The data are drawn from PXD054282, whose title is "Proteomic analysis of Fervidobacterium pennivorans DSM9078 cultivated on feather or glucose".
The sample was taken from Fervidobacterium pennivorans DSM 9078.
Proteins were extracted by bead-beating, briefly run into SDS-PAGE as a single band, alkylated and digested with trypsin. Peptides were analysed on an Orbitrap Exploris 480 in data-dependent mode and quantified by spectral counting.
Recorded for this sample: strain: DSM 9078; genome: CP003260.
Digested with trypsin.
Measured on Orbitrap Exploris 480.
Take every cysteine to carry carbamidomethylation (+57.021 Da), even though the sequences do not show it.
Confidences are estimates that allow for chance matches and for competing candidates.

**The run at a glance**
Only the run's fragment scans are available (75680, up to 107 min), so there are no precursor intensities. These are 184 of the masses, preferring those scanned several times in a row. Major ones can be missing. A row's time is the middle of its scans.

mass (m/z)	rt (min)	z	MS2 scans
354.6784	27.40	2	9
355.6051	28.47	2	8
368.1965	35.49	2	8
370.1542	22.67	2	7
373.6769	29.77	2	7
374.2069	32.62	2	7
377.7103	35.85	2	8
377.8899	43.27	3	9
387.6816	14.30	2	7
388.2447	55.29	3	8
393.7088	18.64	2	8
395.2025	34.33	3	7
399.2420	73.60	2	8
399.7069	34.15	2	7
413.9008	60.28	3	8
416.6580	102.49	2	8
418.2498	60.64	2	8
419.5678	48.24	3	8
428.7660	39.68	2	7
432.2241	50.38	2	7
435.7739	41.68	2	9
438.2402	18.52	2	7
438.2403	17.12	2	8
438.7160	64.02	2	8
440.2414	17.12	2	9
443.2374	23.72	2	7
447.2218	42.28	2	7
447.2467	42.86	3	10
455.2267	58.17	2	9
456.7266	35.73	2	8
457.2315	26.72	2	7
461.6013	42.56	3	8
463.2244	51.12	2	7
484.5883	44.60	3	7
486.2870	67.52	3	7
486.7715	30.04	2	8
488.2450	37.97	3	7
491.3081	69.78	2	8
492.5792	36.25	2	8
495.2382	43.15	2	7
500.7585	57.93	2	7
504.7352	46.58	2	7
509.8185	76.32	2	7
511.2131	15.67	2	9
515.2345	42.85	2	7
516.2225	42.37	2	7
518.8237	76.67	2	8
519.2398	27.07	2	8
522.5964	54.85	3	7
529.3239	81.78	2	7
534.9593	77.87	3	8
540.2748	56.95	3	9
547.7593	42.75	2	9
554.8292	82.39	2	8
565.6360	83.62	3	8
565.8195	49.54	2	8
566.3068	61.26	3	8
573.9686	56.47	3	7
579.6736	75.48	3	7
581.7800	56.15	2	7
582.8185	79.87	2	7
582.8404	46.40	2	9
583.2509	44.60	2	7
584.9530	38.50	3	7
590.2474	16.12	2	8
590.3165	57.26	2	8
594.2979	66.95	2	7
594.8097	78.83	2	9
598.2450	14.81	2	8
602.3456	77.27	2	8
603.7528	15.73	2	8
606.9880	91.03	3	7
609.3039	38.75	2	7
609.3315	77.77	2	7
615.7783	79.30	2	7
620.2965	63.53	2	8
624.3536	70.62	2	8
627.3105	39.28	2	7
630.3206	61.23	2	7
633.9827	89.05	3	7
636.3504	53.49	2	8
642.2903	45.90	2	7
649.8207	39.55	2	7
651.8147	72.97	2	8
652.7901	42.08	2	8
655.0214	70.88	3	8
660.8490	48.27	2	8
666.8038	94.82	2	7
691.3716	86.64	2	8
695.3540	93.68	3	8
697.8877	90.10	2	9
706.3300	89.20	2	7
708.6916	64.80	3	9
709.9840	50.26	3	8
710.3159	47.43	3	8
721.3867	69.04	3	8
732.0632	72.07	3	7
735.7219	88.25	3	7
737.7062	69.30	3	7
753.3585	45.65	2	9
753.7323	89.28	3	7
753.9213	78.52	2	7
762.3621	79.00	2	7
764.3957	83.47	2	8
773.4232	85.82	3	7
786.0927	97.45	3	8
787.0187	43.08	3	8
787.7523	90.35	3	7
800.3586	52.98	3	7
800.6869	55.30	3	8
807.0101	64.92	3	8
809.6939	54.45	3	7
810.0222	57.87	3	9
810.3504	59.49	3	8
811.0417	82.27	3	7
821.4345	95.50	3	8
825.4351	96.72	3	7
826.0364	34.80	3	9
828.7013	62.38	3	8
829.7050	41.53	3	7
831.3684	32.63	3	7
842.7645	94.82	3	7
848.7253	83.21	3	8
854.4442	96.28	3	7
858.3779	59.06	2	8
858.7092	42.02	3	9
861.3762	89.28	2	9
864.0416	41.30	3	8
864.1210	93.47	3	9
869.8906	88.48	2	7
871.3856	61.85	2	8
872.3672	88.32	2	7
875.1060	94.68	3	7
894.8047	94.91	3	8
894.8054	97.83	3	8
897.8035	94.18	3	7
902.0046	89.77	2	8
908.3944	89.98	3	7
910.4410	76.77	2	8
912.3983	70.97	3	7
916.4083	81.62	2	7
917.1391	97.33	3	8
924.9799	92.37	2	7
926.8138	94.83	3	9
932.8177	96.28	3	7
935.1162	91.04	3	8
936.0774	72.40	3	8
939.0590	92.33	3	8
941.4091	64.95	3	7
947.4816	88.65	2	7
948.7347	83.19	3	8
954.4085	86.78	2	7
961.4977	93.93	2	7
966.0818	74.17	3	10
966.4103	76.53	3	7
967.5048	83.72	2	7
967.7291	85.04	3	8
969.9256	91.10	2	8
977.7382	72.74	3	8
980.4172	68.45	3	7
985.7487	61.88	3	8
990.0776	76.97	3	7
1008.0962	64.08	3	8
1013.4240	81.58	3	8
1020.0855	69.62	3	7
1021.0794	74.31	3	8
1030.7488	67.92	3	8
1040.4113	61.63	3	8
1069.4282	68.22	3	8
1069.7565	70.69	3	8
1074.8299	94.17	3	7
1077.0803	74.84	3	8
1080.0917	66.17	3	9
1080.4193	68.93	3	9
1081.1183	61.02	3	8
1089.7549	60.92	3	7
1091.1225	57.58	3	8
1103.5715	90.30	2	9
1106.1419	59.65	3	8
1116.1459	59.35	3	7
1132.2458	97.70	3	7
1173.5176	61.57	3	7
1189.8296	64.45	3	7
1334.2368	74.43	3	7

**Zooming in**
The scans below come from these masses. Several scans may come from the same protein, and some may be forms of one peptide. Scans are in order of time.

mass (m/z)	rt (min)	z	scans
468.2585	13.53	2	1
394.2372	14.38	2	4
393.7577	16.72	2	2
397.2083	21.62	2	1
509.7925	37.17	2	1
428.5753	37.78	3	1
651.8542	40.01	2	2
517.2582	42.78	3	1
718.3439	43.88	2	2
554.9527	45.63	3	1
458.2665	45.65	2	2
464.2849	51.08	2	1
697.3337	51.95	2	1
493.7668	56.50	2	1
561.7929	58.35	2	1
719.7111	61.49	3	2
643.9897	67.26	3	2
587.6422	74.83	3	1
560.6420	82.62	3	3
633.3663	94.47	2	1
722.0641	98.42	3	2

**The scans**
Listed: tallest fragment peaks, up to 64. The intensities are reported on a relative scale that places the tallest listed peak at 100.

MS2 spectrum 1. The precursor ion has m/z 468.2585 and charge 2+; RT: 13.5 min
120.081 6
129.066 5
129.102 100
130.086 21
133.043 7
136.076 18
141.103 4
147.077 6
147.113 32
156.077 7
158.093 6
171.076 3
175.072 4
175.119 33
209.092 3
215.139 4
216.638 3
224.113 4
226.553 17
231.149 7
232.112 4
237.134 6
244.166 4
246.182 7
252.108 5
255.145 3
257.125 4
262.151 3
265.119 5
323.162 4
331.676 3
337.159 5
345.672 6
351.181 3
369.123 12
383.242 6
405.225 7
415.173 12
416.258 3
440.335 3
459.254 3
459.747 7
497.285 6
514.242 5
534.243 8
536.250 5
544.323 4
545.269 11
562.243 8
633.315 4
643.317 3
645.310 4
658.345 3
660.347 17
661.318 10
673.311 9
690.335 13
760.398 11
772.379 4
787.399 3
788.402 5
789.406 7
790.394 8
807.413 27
Fragment matches: 147.113 y1 | 246.182 y2 | 383.242 y3 | 497.285 y4 | 660.347 y5 | 807.413 y6 | 690.335 b5 | 345.672 b5++ | 789.406 b6 | 129.102 y1-H2O | 130.086 y1-NH3 | 643.317 y5-NH3 | 790.394 y6-NH3 | 536.250 b4-NH3 | 673.311 b5-NH3 | 337.159 b5-NH3++ | 772.379 b6-NH3 | 459.254 prec-H2O++ | 459.747 prec-NH3++ | 351.181 internal-NHV | 415.173 internal-YNH | 514.242 internal-YNHV | 562.243 internal-FYNH | 120.081 immonium F | 136.076 immonium Y
First choice: KFYNHVK [99%]
Protein: CRISPR system Cms protein Csm2 (Ferpe_1553, H9UDM7)

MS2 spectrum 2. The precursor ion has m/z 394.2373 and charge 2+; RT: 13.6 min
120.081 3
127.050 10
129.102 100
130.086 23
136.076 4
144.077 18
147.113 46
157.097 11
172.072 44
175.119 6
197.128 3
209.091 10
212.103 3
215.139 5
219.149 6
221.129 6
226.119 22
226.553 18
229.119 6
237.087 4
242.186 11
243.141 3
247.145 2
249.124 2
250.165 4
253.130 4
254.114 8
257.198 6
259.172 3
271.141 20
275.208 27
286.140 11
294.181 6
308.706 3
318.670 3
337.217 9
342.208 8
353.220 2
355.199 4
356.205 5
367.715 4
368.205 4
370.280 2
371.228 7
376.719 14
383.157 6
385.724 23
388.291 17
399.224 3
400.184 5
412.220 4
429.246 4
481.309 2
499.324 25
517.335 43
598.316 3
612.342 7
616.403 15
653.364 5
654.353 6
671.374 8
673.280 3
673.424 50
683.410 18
Fragment matches: 147.113 y1 | 275.208 y2 | 388.291 y3 | 517.335 y4 | 259.172 y4++ | 616.403 y5 | 308.706 y5++ | 673.424 y6 | 337.217 y6++ | 172.072 b2 | 271.141 b3 | 400.184 b4 | 129.102 y1-H2O | 130.086 y1-NH3 | 257.198 y2-H2O | 370.280 y3-H2O | 499.324 y4-H2O | 250.165 y4-H2O++ | 253.130 b3-H2O | 254.114 b3-NH3 | 383.157 b4-NH3 | 144.077 a2 | 385.724 prec-NH3++ | 157.097 internal-GV | 229.119 internal-VE | 242.186 internal-IK | 286.140 internal-GVE | 353.220 internal-EIK-H2O | 371.228 internal-EIK | 399.224 internal-GVEI
First choice: NGVEIKK [99%]
Protein: CRISPR system Cms protein Csm2 (Ferpe_1553, H9UDM7)

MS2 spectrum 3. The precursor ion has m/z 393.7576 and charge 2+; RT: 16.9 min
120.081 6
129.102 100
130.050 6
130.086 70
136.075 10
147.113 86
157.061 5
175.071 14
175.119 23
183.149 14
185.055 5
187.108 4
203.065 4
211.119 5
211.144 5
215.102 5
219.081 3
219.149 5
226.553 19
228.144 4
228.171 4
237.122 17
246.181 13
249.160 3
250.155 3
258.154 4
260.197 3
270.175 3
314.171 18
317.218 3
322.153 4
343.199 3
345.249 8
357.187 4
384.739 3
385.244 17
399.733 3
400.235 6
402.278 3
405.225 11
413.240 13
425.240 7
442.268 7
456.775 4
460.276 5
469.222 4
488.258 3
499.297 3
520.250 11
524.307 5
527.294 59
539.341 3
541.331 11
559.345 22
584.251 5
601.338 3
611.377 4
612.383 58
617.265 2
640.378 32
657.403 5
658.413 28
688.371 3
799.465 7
Fragment matches: 147.113 y1 | 246.181 y2 | 345.249 y3 | 460.276 y4 | 559.345 y5 | 658.413 y6 | 228.171 b2 | 442.268 b4 | 541.331 b5 | 129.102 y1-H2O | 130.086 y1-NH3 | 211.144 b2-NH3 | 425.240 b4-NH3 | 524.307 b5-NH3 | 385.244 prec-NH3++ | 314.171 internal-VVD | 413.240 internal-VVDV
First choice: KVVDVVK [99%]
Protein: CRISPR system Cms protein Csm2 (Ferpe_1553, H9UDM7)
Another precursor seems to contribute: ARELGIK, charge 2, m/z 393.75; its peaks: 228.144 b2 | 260.197 y2 | 317.218 y3 | 357.187 b3 | 527.294 b5 | 640.378 b6

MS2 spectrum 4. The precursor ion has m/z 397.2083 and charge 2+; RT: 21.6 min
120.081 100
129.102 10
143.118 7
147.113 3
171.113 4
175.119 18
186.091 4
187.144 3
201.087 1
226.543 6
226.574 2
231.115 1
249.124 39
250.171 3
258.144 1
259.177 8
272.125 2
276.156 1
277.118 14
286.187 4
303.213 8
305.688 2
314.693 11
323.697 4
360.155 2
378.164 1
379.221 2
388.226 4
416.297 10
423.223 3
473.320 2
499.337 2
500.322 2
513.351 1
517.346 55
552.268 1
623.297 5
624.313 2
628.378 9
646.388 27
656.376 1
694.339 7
Fragment matches: 147.113 y1 | 276.156 y2 | 423.223 y3 | 552.268 y4 | 623.297 y5 | 694.339 y6 | 171.113 b2 | 129.102 y1-H2O | 258.144 y2-H2O | 143.118 a2 | 272.125 internal-AAE | 120.081 immonium F
First choice: VAAEFEK [90%]
Protein: CRISPR system Cms protein Csm2 (Ferpe_1553, H9UDM7)

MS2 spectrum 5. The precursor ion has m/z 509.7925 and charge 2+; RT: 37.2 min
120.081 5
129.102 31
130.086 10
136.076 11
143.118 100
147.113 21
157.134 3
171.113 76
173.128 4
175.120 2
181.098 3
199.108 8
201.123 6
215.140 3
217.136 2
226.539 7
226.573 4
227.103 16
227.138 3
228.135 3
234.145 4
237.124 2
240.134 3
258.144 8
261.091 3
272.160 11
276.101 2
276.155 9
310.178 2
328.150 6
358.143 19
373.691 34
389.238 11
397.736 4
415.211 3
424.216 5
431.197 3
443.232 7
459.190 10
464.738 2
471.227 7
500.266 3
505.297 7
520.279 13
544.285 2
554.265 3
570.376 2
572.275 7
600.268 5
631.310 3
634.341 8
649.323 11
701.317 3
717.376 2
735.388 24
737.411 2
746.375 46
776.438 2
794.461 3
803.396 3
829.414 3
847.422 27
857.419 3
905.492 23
Fragment matches: 147.113 y1 | 505.297 y5 | 634.341 y6 | 735.388 y7 | 905.492 y9 | 171.113 b2 | 129.102 y1-H2O | 130.086 y1-NH3 | 717.376 y7-H2O | 143.118 a2
First choice: IGITEGSTIK [99%]
Protein: Fe2+ transport system protein A (Ferpe_0792, H9UBL5)
Another precursor seems to contribute: AVTPEMIEK, charge 2, m/z 509.27; its peaks: 272.160 b3 | 276.155 y2 | 389.238 y3 | 520.279 y4 | 649.323 y5 | 746.375 y6 | 847.422 y7

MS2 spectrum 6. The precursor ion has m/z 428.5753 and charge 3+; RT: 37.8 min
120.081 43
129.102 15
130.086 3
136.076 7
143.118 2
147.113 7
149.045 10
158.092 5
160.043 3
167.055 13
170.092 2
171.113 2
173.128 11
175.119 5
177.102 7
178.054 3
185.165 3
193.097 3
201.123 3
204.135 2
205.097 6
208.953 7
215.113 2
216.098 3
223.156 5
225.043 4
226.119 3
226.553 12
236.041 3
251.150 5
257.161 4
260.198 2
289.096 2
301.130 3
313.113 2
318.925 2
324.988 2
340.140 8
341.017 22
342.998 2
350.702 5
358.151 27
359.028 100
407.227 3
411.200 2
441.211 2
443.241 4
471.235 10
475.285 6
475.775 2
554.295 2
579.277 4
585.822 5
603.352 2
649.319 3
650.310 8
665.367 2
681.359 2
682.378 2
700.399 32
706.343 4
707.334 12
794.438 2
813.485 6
Fragment matches: 147.113 y1 | 260.198 y2 | 475.285 y4 | 603.352 y5 | 700.399 y6 | 350.702 y6++ | 813.485 y7 | 475.775 y8++ | 585.822 y10++ | 171.113 b2 | 471.235 b4 | 681.359 b6 | 129.102 y1-H2O | 130.086 y1-NH3 | 682.378 y6-H2O | 143.118 a2 | 443.241 a4 | 136.076 immonium Y
First choice: IGYHIPQSQLK [99%]
Protein: Histone acetyltransferase (Ferpe_0991, H9UC57)

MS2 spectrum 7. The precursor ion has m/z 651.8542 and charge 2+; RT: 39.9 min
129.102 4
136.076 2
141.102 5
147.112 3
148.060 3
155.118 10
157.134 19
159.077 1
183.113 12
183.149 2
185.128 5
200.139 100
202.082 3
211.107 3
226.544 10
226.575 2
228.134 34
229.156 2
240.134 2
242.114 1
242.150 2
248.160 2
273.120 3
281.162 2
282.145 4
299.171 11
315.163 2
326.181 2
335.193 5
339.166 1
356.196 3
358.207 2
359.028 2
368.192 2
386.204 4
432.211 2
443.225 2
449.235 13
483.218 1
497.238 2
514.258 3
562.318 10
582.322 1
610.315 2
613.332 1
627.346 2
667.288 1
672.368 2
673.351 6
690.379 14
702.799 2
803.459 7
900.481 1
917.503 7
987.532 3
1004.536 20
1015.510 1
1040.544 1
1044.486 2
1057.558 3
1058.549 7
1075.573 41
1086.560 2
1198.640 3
Fragment matches: 147.112 y1 | 248.160 y2 | 335.193 y3 | 449.235 y4 | 562.318 y5 | 690.379 y6 | 803.459 y7 | 917.503 y8 | 1004.536 y9 | 1075.573 y10 | 228.134 b2 | 299.171 b3 | 386.204 b4 | 613.332 b6 | 129.102 y1-H2O | 432.211 y4-NH3 | 672.368 y6-H2O | 673.351 y6-NH3 | 900.481 y8-NH3 | 1057.558 y10-H2O | 1058.549 y10-NH3 | 211.107 b2-NH3 | 281.162 b3-H2O | 282.145 b3-NH3 | 368.192 b4-H2O | 483.218 b5-NH3 | 200.139 a2 | 358.207 a4 | 157.134 internal-IA-CO | 159.077 internal-AS | 185.128 internal-IA | 202.082 internal-SN | 242.150 internal-IQ | 273.120 internal-ASN | 443.225 internal-SNIQ
First choice: NIASNIQINSTK [99%]
Protein: CRISPR system Cms protein Csm2 (Ferpe_1553, H9UDM7)

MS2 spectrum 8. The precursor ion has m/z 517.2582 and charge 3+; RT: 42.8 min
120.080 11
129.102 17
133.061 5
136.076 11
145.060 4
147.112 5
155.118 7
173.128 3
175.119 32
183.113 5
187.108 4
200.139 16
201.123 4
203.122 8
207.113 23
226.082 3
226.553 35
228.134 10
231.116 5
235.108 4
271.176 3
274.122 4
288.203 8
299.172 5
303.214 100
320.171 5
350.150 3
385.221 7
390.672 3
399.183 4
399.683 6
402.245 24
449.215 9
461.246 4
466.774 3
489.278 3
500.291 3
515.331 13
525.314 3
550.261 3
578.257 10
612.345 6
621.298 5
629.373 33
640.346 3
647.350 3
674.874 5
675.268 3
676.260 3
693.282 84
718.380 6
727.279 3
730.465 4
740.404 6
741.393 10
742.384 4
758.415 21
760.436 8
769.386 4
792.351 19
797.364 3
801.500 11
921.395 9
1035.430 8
Fragment matches: 175.119 y1 | 288.203 y2 | 402.245 y3 | 515.331 y4 | 629.373 y5 | 758.415 y6 | 320.171 b2 | 449.215 b3 | 578.257 b4 | 693.282 b5 | 792.351 b6 | 921.395 b7 | 1035.430 b8 | 271.176 y2-NH3 | 385.221 y3-NH3 | 612.345 y5-NH3 | 740.404 y6-H2O | 741.393 y6-NH3 | 675.268 b5-H2O | 676.260 b5-NH3 | 550.261 a4 | 200.139 internal-NI-CO | 228.134 internal-NI | 136.076 immonium Y
First choice: RYEEDVENINLR [99%]
Protein: Uncharacterized protein (Ferpe_0046, H9U9L5)

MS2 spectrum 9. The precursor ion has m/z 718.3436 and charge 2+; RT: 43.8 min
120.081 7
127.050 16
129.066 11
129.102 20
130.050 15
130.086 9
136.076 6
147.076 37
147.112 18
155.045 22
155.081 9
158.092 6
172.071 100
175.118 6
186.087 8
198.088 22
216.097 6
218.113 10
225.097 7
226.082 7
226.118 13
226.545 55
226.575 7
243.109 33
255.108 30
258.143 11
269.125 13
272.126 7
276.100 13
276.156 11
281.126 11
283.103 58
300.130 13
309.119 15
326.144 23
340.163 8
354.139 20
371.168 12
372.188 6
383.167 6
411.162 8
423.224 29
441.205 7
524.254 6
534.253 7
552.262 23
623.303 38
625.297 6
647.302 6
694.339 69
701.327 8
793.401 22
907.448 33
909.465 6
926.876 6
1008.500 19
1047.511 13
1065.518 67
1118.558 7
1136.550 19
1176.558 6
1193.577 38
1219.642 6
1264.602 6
Against scan 4, this peptide measures about 642.27 Da heavier. Shared peaks include scan 4's y1, y2, y3, y4, y5 and y6.
Fragment matches: 147.112 y1 | 276.156 y2 | 423.224 y3 | 552.262 y4 | 623.303 y5 | 694.339 y6 | 793.401 y7 | 907.448 y8 | 1008.500 y9 | 1065.518 y10 | 1136.550 y11 | 1193.577 y12 | 1264.602 y13 | 172.071 b2 | 243.109 b3 | 300.130 b4 | 371.168 b5 | 129.102 y1-H2O | 130.086 y1-NH3 | 258.143 y2-H2O | 534.253 y4-H2O | 1047.511 y10-H2O | 524.254 y10-H2O++ | 1118.558 y11-H2O | 1176.558 y12-NH3 | 155.045 b2-NH3 | 225.097 b3-H2O | 226.082 b3-NH3 | 283.103 b4-NH3 | 354.139 b5-NH3 | 411.162 b6-NH3 | 129.066 internal-AG | 158.092 internal-NA-CO | 186.087 internal-NA | 198.088 internal-TN-H2O | 216.097 internal-TN | 272.126 internal-AAE | 372.188 internal-GTNV | 120.081 immonium F
First choice: GNAGAGTNVAAEFEK [99%]
Protein: CRISPR system Cms protein Csm2 (Ferpe_1553, H9UDM7)

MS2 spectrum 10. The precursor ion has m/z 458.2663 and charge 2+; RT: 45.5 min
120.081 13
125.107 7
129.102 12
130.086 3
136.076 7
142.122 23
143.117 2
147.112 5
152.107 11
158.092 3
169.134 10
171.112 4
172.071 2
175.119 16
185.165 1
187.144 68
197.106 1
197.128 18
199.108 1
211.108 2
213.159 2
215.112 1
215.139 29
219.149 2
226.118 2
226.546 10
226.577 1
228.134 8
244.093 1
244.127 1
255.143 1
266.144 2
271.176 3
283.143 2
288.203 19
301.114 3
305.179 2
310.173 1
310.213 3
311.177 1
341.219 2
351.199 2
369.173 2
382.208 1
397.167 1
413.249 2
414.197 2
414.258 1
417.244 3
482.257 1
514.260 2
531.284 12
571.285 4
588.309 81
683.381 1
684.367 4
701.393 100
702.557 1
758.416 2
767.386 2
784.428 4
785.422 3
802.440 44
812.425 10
Fragment matches: 175.119 y1 | 288.203 y2 | 417.244 y3 | 531.284 y4 | 266.144 y4++ | 588.309 y5 | 701.393 y6 | 351.199 y6++ | 802.440 y7 | 215.139 b2 | 158.092 y1-NH3 | 271.176 y2-NH3 | 514.260 y4-NH3 | 571.285 y5-NH3 | 683.381 y6-H2O | 684.367 y6-NH3 | 784.428 y7-H2O | 197.128 b2-H2O | 310.213 b3-H2O | 482.257 b5-NH3 | 187.144 a2 | 143.117 internal-IG-CO | 171.112 internal-IG | 172.071 internal-GN | 244.093 internal-NE | 301.114 internal-GNE | 414.197 internal-IGNE
First choice: ITIGNEIR [45%]; ITGINEIR [25%]

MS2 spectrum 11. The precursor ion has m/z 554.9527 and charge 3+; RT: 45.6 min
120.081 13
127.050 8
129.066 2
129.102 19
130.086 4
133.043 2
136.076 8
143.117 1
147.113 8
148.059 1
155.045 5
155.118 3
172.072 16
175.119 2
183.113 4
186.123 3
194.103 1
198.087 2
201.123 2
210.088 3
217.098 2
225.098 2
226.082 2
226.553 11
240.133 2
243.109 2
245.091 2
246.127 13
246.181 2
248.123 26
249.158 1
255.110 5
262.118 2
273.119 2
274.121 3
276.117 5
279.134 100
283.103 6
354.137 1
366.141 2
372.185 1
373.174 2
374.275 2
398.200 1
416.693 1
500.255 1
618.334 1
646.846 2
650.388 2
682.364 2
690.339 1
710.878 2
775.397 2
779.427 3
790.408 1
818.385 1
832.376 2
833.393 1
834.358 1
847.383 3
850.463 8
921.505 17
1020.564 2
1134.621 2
Relative to scan 9, the neutral mass is about 227.16 Da heavier. Shared peaks include scan 9's b2, b3 and y1. Moved by the same mass: scan 9's y3 to 650.388 (y5 here), y4 to 779.427 (y6 here), y5 to 850.463 (y7 here), y6 to 921.505 (y8 here), y7 to 1020.564 (y9 here).
Fragment matches: 147.113 y1 | 246.181 y2 | 374.275 y3 | 650.388 y5 | 779.427 y6 | 850.463 y7 | 921.505 y8 | 1020.564 y9 | 1134.621 y10 | 618.334 y11++ | 646.846 y12++ | 682.364 y13++ | 710.878 y14++ | 172.072 b2 | 243.109 b3 | 129.102 y1-H2O | 130.086 y1-NH3 | 155.045 b2-NH3 | 225.098 b3-H2O | 226.082 b3-NH3 | 283.103 b4-NH3 | 354.137 b5-NH3 | 255.110 internal-GTN-H2O | 273.119 internal-GTN | 372.185 internal-GTNV | 120.081 immonium F
First choice: GNAGAGTNVAAEFEKVK [99%]
Protein: CRISPR system Cms protein Csm2 (Ferpe_1553, H9UDM7)

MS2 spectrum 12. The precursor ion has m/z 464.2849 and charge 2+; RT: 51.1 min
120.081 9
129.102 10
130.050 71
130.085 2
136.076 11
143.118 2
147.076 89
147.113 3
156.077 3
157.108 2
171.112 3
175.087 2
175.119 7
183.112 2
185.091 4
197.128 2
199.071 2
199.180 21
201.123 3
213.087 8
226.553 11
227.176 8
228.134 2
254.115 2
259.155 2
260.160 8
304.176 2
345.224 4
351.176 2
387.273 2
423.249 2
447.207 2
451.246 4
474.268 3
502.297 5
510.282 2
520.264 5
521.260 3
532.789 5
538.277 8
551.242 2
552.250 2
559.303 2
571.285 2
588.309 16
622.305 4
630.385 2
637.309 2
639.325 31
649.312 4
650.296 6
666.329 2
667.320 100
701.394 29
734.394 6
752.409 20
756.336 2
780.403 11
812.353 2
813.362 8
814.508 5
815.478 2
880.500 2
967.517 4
Fragment matches: 175.119 y1 | 345.224 y3 | 474.268 y4 | 588.309 y5 | 701.394 y6 | 227.176 b2 | 157.108 y1-H2O | 571.285 y5-NH3 | 199.180 a2
First choice: LLINEGIR [90%]
Protein: Histone acetyltransferase (Ferpe_0991, H9UC57)

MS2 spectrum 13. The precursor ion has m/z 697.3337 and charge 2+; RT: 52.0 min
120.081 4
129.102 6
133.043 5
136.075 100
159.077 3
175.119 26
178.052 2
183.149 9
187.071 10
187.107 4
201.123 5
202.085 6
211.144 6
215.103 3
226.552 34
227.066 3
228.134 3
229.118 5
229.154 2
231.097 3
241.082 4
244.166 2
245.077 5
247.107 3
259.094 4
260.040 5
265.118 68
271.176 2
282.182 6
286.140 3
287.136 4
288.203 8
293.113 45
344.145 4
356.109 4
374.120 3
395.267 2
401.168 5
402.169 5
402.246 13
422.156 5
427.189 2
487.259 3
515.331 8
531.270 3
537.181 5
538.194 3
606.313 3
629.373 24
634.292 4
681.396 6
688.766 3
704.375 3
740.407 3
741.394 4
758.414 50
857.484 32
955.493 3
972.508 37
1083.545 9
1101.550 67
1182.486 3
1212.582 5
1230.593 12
Against scan 8, the neutral mass is about 156.10 Da lighter. The peaks in common include scan 8's y1, y2, y3, y4, y5 and y6. Shifted by that mass: scan 8's b3 to 293.113 (b2 here), b4 to 422.156 (b3 here), b5 to 537.181 (b4 here).
Fragment matches: 175.119 y1 | 288.203 y2 | 402.246 y3 | 515.331 y4 | 629.373 y5 | 758.414 y6 | 857.484 y7 | 972.508 y8 | 1101.550 y9 | 1230.593 y10 | 293.113 b2 | 422.156 b3 | 537.181 b4 | 271.176 y2-NH3 | 740.407 y6-H2O | 741.394 y6-NH3 | 955.493 y8-NH3 | 1083.545 y9-H2O | 1212.582 y10-H2O | 265.118 a2 | 187.107 internal-DV-CO | 201.123 internal-VE-CO | 215.103 internal-DV | 227.066 internal-ED-H2O | 228.134 internal-NI | 229.118 internal-VE | 231.097 internal-EE-CO | 241.082 internal-EE-H2O | 245.077 internal-ED | 259.094 internal-EE | 344.145 internal-EDV | 356.109 internal-EED-H2O | 374.120 internal-EED | 136.075 immonium Y
First choice: YEEDVENINLR [99%]
Protein: Uncharacterized protein (Ferpe_0046, H9U9L5)

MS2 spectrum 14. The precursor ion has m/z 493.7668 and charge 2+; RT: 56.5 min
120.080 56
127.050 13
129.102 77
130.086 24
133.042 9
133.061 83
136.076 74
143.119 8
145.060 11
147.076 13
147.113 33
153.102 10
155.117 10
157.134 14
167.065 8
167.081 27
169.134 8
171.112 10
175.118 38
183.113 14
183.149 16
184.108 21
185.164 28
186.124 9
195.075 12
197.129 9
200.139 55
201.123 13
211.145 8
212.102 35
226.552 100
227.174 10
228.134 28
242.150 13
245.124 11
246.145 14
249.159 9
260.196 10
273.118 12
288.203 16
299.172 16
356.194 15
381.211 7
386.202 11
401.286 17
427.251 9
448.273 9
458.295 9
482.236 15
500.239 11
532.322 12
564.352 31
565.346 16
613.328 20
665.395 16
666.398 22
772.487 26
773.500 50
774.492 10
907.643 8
Compared with scan 7, the neutral mass is about 316.17 Da lighter. Recurring here: scan 7's b2, b3, b4 and b6. Moved by the same mass: that scan's y4 to 133.061 (y1 here), y5 to 246.145 (y2 here).
Fragment matches: 133.061 y1 | 246.145 y2 | 228.134 b2 | 299.172 b3 | 386.202 b4 | 500.239 b5 | 613.328 b6 | 356.194 y3-H2O | 482.236 b5-H2O | 200.139 a2
First choice: NIASNIQIN [99%]
Protein: CRISPR system Cms protein Csm2 (Ferpe_1553, H9UDM7)

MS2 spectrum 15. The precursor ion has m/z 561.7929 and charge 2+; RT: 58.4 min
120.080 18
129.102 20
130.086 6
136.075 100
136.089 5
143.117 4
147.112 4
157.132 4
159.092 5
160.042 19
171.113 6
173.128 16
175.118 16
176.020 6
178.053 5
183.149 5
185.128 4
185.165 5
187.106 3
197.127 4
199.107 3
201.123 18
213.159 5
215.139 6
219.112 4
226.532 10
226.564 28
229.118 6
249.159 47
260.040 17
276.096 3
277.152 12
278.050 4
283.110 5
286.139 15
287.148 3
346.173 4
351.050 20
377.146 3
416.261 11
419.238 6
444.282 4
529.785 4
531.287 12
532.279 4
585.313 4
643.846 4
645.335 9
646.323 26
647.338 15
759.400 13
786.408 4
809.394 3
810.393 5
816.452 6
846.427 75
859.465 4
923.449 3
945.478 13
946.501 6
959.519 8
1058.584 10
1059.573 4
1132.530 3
Fragment matches: 175.118 y1 | 416.261 y3 | 531.287 y4 | 646.323 y5 | 759.400 y6 | 846.427 y7 | 959.519 y8 | 277.152 b2 | 346.173 b3-H2O | 249.159 a2 | 173.128 internal-LS-CO | 201.123 internal-LS | 229.118 internal-ID | 136.075 immonium Y
First choice: YLSIDDIQR [99%]
Protein: Uncharacterized protein (Ferpe_0046, H9U9L5)
Another precursor seems to contribute: IGDIVEIEESRPLSK, charge 3, m/z 562.31; its peaks: 147.112 y1 | 171.113 b2 | 286.139 b3 | 444.282 y4 | 816.452 y7 | 1058.584 y9

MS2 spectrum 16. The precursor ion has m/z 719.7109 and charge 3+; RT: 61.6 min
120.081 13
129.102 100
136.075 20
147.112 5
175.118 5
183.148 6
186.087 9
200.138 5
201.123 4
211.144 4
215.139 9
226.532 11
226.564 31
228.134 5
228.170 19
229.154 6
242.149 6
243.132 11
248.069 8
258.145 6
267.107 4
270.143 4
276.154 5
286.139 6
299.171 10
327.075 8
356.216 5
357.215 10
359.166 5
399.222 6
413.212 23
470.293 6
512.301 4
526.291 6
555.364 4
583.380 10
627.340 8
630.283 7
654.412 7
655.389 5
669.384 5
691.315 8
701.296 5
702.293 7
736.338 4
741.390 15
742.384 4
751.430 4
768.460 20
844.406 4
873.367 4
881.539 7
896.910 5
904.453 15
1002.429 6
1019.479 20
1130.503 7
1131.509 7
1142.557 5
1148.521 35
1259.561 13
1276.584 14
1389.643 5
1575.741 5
Fragment matches: 147.112 y1 | 276.154 y2 | 413.212 y3 | 526.291 y4 | 627.340 y5 | 741.390 y6 | 904.453 y7 | 1019.479 y8 | 1148.521 y9 | 1276.584 y10 | 1389.643 y11 | 844.406 y14++ | 228.170 b2 | 357.215 b3 | 470.293 b4 | 583.380 b5 | 654.412 b6 | 768.460 b7 | 881.539 b8 | 129.102 y1-H2O | 258.145 y2-H2O | 1002.429 y8-NH3 | 1130.503 y9-H2O | 1131.509 y9-NH3 | 1259.561 y10-NH3 | 630.283 y10-NH3++ | 211.144 b2-NH3 | 751.430 b7-NH3 | 186.087 internal-AN | 200.138 internal-NL-CO | 215.139 internal-TL | 228.134 internal-NL | 242.149 internal-LQ | 243.132 internal-EL | 267.107 internal-HE | 299.171 internal-IAN | 356.216 internal-ELI | 136.075 immonium Y
First choice: VKELIANLQEDYNTLHEK [99%]
Protein: CRISPR system Cms protein Csm2 (Ferpe_1553, H9UDM7)

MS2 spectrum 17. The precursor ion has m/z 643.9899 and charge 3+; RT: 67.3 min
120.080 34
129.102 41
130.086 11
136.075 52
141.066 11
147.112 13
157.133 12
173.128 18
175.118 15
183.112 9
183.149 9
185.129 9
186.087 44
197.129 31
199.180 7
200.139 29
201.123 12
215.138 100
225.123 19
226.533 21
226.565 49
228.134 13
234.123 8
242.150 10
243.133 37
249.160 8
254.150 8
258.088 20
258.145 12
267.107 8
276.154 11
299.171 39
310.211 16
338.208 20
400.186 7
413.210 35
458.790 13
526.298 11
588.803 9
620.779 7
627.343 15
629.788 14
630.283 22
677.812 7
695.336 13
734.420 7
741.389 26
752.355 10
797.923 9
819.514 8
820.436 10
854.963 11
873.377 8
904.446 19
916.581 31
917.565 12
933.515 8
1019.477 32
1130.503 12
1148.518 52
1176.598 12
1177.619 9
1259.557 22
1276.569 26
Relative to scan 16, this peptide measures about 227.16 Da lighter. Shared peaks include that scan's y3, y4, y5, y6, y7, y8, y9 and y10. Moved by the same mass: scan 16's b4 to 243.133 (b2 here).
Fragment matches: 147.112 y1 | 276.154 y2 | 413.210 y3 | 526.298 y4 | 627.343 y5 | 741.389 y6 | 904.446 y7 | 1019.477 y8 | 1148.518 y9 | 1276.569 y10 | 695.336 y11++ | 752.355 y12++ | 243.133 b2 | 129.102 y1-H2O | 130.086 y1-NH3 | 258.145 y2-H2O | 1130.503 y9-H2O | 1259.557 y10-NH3 | 629.788 y10-H2O++ | 630.283 y10-NH3++ | 225.123 b2-H2O | 338.208 b3-H2O | 215.138 a2 | 157.133 internal-IA-CO | 185.129 internal-IA | 186.087 internal-AN | 200.139 internal-NL-CO | 228.134 internal-NL | 242.150 internal-LQ | 267.107 internal-HE | 299.171 internal-IAN | 136.075 immonium Y
First choice: ELIANLQEDYNTLHEK [99%]
Protein: CRISPR system Cms protein Csm2 (Ferpe_1553, H9UDM7)

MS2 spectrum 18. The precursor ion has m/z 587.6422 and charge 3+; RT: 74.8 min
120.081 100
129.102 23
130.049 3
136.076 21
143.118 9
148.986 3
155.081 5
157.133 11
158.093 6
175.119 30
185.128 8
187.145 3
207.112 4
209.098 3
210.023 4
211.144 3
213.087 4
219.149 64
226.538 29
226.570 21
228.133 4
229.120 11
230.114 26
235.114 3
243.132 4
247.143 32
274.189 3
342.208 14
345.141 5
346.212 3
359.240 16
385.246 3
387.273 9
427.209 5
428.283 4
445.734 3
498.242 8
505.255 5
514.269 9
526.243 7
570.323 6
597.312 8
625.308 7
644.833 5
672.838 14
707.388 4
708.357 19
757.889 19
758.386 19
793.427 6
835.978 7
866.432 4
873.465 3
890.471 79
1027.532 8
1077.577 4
Fragment matches: 175.119 y1 | 274.189 y2 | 387.273 y3 | 793.427 y7 | 890.471 y8 | 1027.532 y9 | 514.269 y9++ | 672.838 y12++ | 708.357 y13++ | 757.889 y14++ | 247.143 b2 | 346.212 b3 | 158.093 y1-NH3 | 219.149 a2 | 155.081 internal-GP | 228.133 internal-VAG | 229.120 internal-DL | 120.081 immonium F | 136.076 immonium Y | 758.386 y14++ M+1
First choice: FVVAGPYHPSFGDLVR [99%]
Protein: Histone acetyltransferase (Ferpe_0991, H9UC57)

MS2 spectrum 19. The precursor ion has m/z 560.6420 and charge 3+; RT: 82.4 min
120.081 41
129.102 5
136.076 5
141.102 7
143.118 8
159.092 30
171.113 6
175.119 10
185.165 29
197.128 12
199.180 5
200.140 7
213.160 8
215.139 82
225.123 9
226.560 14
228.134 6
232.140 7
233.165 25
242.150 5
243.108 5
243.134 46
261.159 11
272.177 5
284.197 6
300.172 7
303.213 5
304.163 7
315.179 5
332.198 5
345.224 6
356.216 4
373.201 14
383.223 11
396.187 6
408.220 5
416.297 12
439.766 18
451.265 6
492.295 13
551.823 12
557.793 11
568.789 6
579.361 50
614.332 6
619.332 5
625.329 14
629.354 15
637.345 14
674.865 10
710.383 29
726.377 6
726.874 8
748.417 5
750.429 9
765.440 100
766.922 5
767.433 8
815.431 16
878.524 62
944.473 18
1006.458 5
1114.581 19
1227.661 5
Fragment matches: 175.119 y1 | 304.163 y2 | 373.201 y6++ | 568.789 y9++ | 625.329 y10++ | 674.865 y11++ | 710.383 y12++ | 766.922 y13++ | 261.159 b2 | 332.198 b3 | 1006.458 y8-NH3 | 233.165 a2 | 120.081 immonium F | 136.076 immonium Y
First choice: FLAVLLYDVGREER [99%]
Protein: CRISPR system Cms protein Csm2 (Ferpe_1553, H9UDM7)
Another precursor seems to contribute: VLQNLGIEWHFIGR, charge 3, m/z 561.31; its peaks: 213.160 b2 | 232.140 y2 | 345.224 y3 | 492.295 y4 | 629.354 y5 | 815.431 y6 | 944.473 y7 | 1114.581 y9 | 1227.661 y10

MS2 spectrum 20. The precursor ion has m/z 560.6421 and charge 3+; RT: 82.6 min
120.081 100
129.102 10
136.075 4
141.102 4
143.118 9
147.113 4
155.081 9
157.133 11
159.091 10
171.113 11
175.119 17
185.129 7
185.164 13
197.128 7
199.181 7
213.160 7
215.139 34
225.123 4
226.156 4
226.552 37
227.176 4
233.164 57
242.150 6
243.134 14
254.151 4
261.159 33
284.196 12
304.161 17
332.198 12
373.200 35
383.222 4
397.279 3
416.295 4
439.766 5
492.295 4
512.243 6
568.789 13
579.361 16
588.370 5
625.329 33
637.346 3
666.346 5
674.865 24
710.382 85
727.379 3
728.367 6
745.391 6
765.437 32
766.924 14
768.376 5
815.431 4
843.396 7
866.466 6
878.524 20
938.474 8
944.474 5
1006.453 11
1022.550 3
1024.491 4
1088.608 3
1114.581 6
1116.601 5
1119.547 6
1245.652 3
The same precursor as scan 19 and at about the same time. The peaks in common include that scan's y1, y2, y6++, y9++, y10++, y11++, y12++ and y13++.
Fragment matches: 175.119 y1 | 304.161 y2 | 745.391 y6 | 373.200 y6++ | 512.243 y8++ | 568.789 y9++ | 625.329 y10++ | 674.865 y11++ | 710.382 y12++ | 766.924 y13++ | 261.159 b2 | 332.198 b3 | 727.379 y6-H2O | 728.367 y6-NH3 | 843.396 y7-NH3 | 1006.453 y8-NH3 | 1119.547 y9-NH3 | 666.346 y11-NH3++ | 233.164 a2 | 143.118 internal-AV-CO | 157.133 internal-LA-CO | 171.113 internal-AV | 185.129 internal-LA | 199.181 internal-LL-CO | 227.176 internal-LL | 284.196 internal-LAV | 397.279 internal-LAVL | 120.081 immonium F | 136.075 immonium Y
First choice: FLAVLLYDVGREER [99%]
Protein: CRISPR system Cms protein Csm2 (Ferpe_1553, H9UDM7)
Another precursor seems to contribute: VLQNLGIEWHFIGR, charge 3, m/z 561.31; its peaks: 213.160 b2 | 492.295 y4 | 815.431 y6 | 944.474 y7 | 1114.581 y9

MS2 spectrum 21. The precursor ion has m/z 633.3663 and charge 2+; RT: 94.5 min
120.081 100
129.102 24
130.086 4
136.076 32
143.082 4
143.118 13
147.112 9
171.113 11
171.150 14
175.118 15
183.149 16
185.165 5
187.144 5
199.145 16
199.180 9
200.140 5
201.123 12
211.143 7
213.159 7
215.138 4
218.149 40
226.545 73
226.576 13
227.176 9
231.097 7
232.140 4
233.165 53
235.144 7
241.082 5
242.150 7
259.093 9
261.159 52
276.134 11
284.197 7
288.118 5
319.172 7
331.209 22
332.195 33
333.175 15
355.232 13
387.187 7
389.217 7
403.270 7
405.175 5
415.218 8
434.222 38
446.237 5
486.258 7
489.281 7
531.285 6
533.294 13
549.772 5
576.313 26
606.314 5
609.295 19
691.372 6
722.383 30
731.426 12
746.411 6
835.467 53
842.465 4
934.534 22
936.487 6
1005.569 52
Compared with scan 19, the neutral mass is about 414.19 Da lighter. Recurring here: that scan's b2, b3 and y1.
Fragment matches: 175.118 y1 | 232.140 y2 | 331.209 y3 | 446.237 y4 | 609.295 y5 | 722.383 y6 | 835.467 y7 | 934.534 y8 | 1005.569 y9 | 261.159 b2 | 332.195 b3 | 233.165 a2 | 143.118 internal-AV-CO | 171.113 internal-AV | 185.165 internal-VL-CO | 199.180 internal-LL-CO | 213.159 internal-VL | 227.176 internal-LL | 284.197 internal-LAV | 120.081 immonium F | 136.076 immonium Y
First choice: FLAVLLYDVGR [99%]
Protein: CRISPR system Cms protein Csm2 (Ferpe_1553, H9UDM7)

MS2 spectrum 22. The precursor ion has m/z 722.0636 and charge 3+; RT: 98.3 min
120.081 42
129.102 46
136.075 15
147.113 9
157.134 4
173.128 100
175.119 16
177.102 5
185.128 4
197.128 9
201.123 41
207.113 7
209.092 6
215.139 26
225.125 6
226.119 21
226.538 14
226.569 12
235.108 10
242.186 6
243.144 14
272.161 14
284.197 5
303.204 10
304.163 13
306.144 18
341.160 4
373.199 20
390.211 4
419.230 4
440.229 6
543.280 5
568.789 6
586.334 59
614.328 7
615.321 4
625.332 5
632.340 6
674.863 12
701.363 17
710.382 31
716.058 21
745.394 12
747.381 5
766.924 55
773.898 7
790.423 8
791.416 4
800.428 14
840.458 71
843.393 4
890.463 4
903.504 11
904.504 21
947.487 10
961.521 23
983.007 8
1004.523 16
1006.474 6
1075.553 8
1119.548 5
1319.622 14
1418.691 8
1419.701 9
Relative to scan 20, this peptide measures about 484.26 Da heavier. Recurring here: scan 20's y2, y6, y6++, y9++, y10++, y11++, y12++ and y13++.
Fragment matches: 175.119 y1 | 304.163 y2 | 745.394 y6 | 373.199 y6++ | 568.789 y9++ | 625.332 y10++ | 674.863 y11++ | 710.382 y12++ | 766.924 y13++ | 840.458 y14++ | 904.504 y15++ | 961.521 y16++ | 632.340 b5 | 843.393 y7-NH3 | 1119.548 y9-NH3 | 225.125 b2-H2O | 614.328 b5-H2O | 215.139 a2 | 716.058 prec-H2O+++ | 157.134 internal-LA-CO | 185.128 internal-LA | 243.144 internal-NK | 284.197 internal-LAV | 390.211 internal-NKF | 120.081 immonium F | 136.075 immonium Y
First choice: ELNKFLAVLLYDVGREER [99%]
Protein: CRISPR system Cms protein Csm2 (Ferpe_1553, H9UDM7)
Another precursor seems to contribute: SIAYAIKVDEAGFVDPWGVK, charge 3, m/z 722.38; its peaks: 147.113 y1 | 201.123 b2 | 272.161 b3 | 303.204 y3 | 586.334 y5 | 701.363 y6 | 800.428 y7 | 1004.523 y9 | 1075.553 y10 | 1319.622 y12 | 1418.691 y13

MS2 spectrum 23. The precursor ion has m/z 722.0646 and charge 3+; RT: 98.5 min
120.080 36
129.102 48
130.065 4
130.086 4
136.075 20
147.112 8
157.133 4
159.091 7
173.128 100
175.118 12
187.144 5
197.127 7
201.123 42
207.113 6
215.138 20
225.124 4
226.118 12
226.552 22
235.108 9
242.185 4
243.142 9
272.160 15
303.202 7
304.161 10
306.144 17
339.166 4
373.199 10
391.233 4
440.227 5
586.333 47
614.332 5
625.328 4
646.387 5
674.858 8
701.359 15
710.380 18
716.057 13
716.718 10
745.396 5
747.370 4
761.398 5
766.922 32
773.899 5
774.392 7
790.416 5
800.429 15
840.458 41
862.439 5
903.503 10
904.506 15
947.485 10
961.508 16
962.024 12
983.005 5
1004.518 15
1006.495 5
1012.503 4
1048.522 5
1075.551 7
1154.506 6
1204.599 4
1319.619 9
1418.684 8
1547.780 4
Same precursor as scan 22 and at about the same time. Recurring here: that scan's y6, y6++, y10++, y11++, y12++, y13++, y14++ and y15++.
Fragment matches: 175.118 y1 | 304.161 y2 | 745.396 y6 | 373.199 y6++ | 625.328 y10++ | 674.858 y11++ | 710.380 y12++ | 766.922 y13++ | 840.458 y14++ | 904.506 y15++ | 243.142 b4++ | 225.124 b2-H2O | 339.166 b3-H2O | 614.332 b5-H2O | 215.138 a2 | 716.057 prec-H2O+++ | 120.080 immonium F | 136.075 immonium Y
First choice: ELNKFLAVLLYDVGREER [99%]
Protein: CRISPR system Cms protein Csm2 (Ferpe_1553, H9UDM7)
Another precursor seems to contribute: SIAYAIKVDEAGFVDPWGVK, charge 3, m/z 722.38; its peaks: 147.112 y1 | 201.123 b2 | 272.160 b3 | 303.202 y3 | 586.333 y5 | 701.359 y6 | 800.429 y7 | 1004.518 y9 | 1075.551 y10 | 1204.599 y11 | 1319.619 y12 | 1418.684 y13

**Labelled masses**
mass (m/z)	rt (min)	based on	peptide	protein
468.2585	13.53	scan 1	KFYNHVK	CRISPR system Cms protein Csm2 (H9UDM7)
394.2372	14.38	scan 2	NGVEIKK	CRISPR system Cms protein Csm2 (H9UDM7)
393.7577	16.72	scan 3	KVVDVVK	CRISPR system Cms protein Csm2 (H9UDM7)
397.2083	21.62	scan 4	VAAEFEK	CRISPR system Cms protein Csm2 (H9UDM7)
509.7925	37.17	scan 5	IGITEGSTIK	Fe2+ transport system protein A (H9UBL5)
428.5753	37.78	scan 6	IGYHIPQSQLK	Histone acetyltransferase (H9UC57)
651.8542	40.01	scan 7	NIASNIQINSTK	CRISPR system Cms protein Csm2 (H9UDM7)
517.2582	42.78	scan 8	RYEEDVENINLR	Uncharacterized protein (H9U9L5)
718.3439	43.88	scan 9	GNAGAGTNVAAEFEK	CRISPR system Cms protein Csm2 (H9UDM7)
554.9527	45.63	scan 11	GNAGAGTNVAAEFEKVK	CRISPR system Cms protein Csm2 (H9UDM7)
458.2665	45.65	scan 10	ITIGNEIR (only a guess)	-
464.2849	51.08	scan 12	LLINEGIR	Histone acetyltransferase (H9UC57)
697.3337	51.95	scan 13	YEEDVENINLR	Uncharacterized protein (H9U9L5)
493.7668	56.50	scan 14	NIASNIQIN	CRISPR system Cms protein Csm2 (H9UDM7)
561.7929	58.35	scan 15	YLSIDDIQR	Uncharacterized protein (H9U9L5)
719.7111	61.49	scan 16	VKELIANLQEDYNTLHEK	CRISPR system Cms protein Csm2 (H9UDM7)
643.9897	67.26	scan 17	ELIANLQEDYNTLHEK	CRISPR system Cms protein Csm2 (H9UDM7)
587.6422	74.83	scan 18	FVVAGPYHPSFGDLVR	Histone acetyltransferase (H9UC57)
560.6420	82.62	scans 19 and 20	FLAVLLYDVGREER	CRISPR system Cms protein Csm2 (H9UDM7)
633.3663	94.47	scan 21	FLAVLLYDVGR	CRISPR system Cms protein Csm2 (H9UDM7)
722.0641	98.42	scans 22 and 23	ELNKFLAVLLYDVGREER	CRISPR system Cms protein Csm2 (H9UDM7)

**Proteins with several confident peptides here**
- Scans 1, 2, 3, 4, 7, 9, 11, 14, 16, 17, 19, 20, 21, 22 and 23: 13 peptides of CRISPR system Cms protein Csm2 (Ferpe_1553, H9UDM7). These scans cover residues 8-40, 43-54, 57-63, 82-99, 113-119 and 122-128 of its 156 residues.
- Scans 6, 12 and 18: 3 peptides of Histone acetyltransferase (Ferpe_0991, H9UC57). These scans cover residues 174-181 and 234-260 of its 325 residues.
- Scans 8, 13 and 15: 3 peptides of Uncharacterized protein (Ferpe_0046, H9U9L5). These scans cover residues 23-34 and 78-86 of its 116 residues.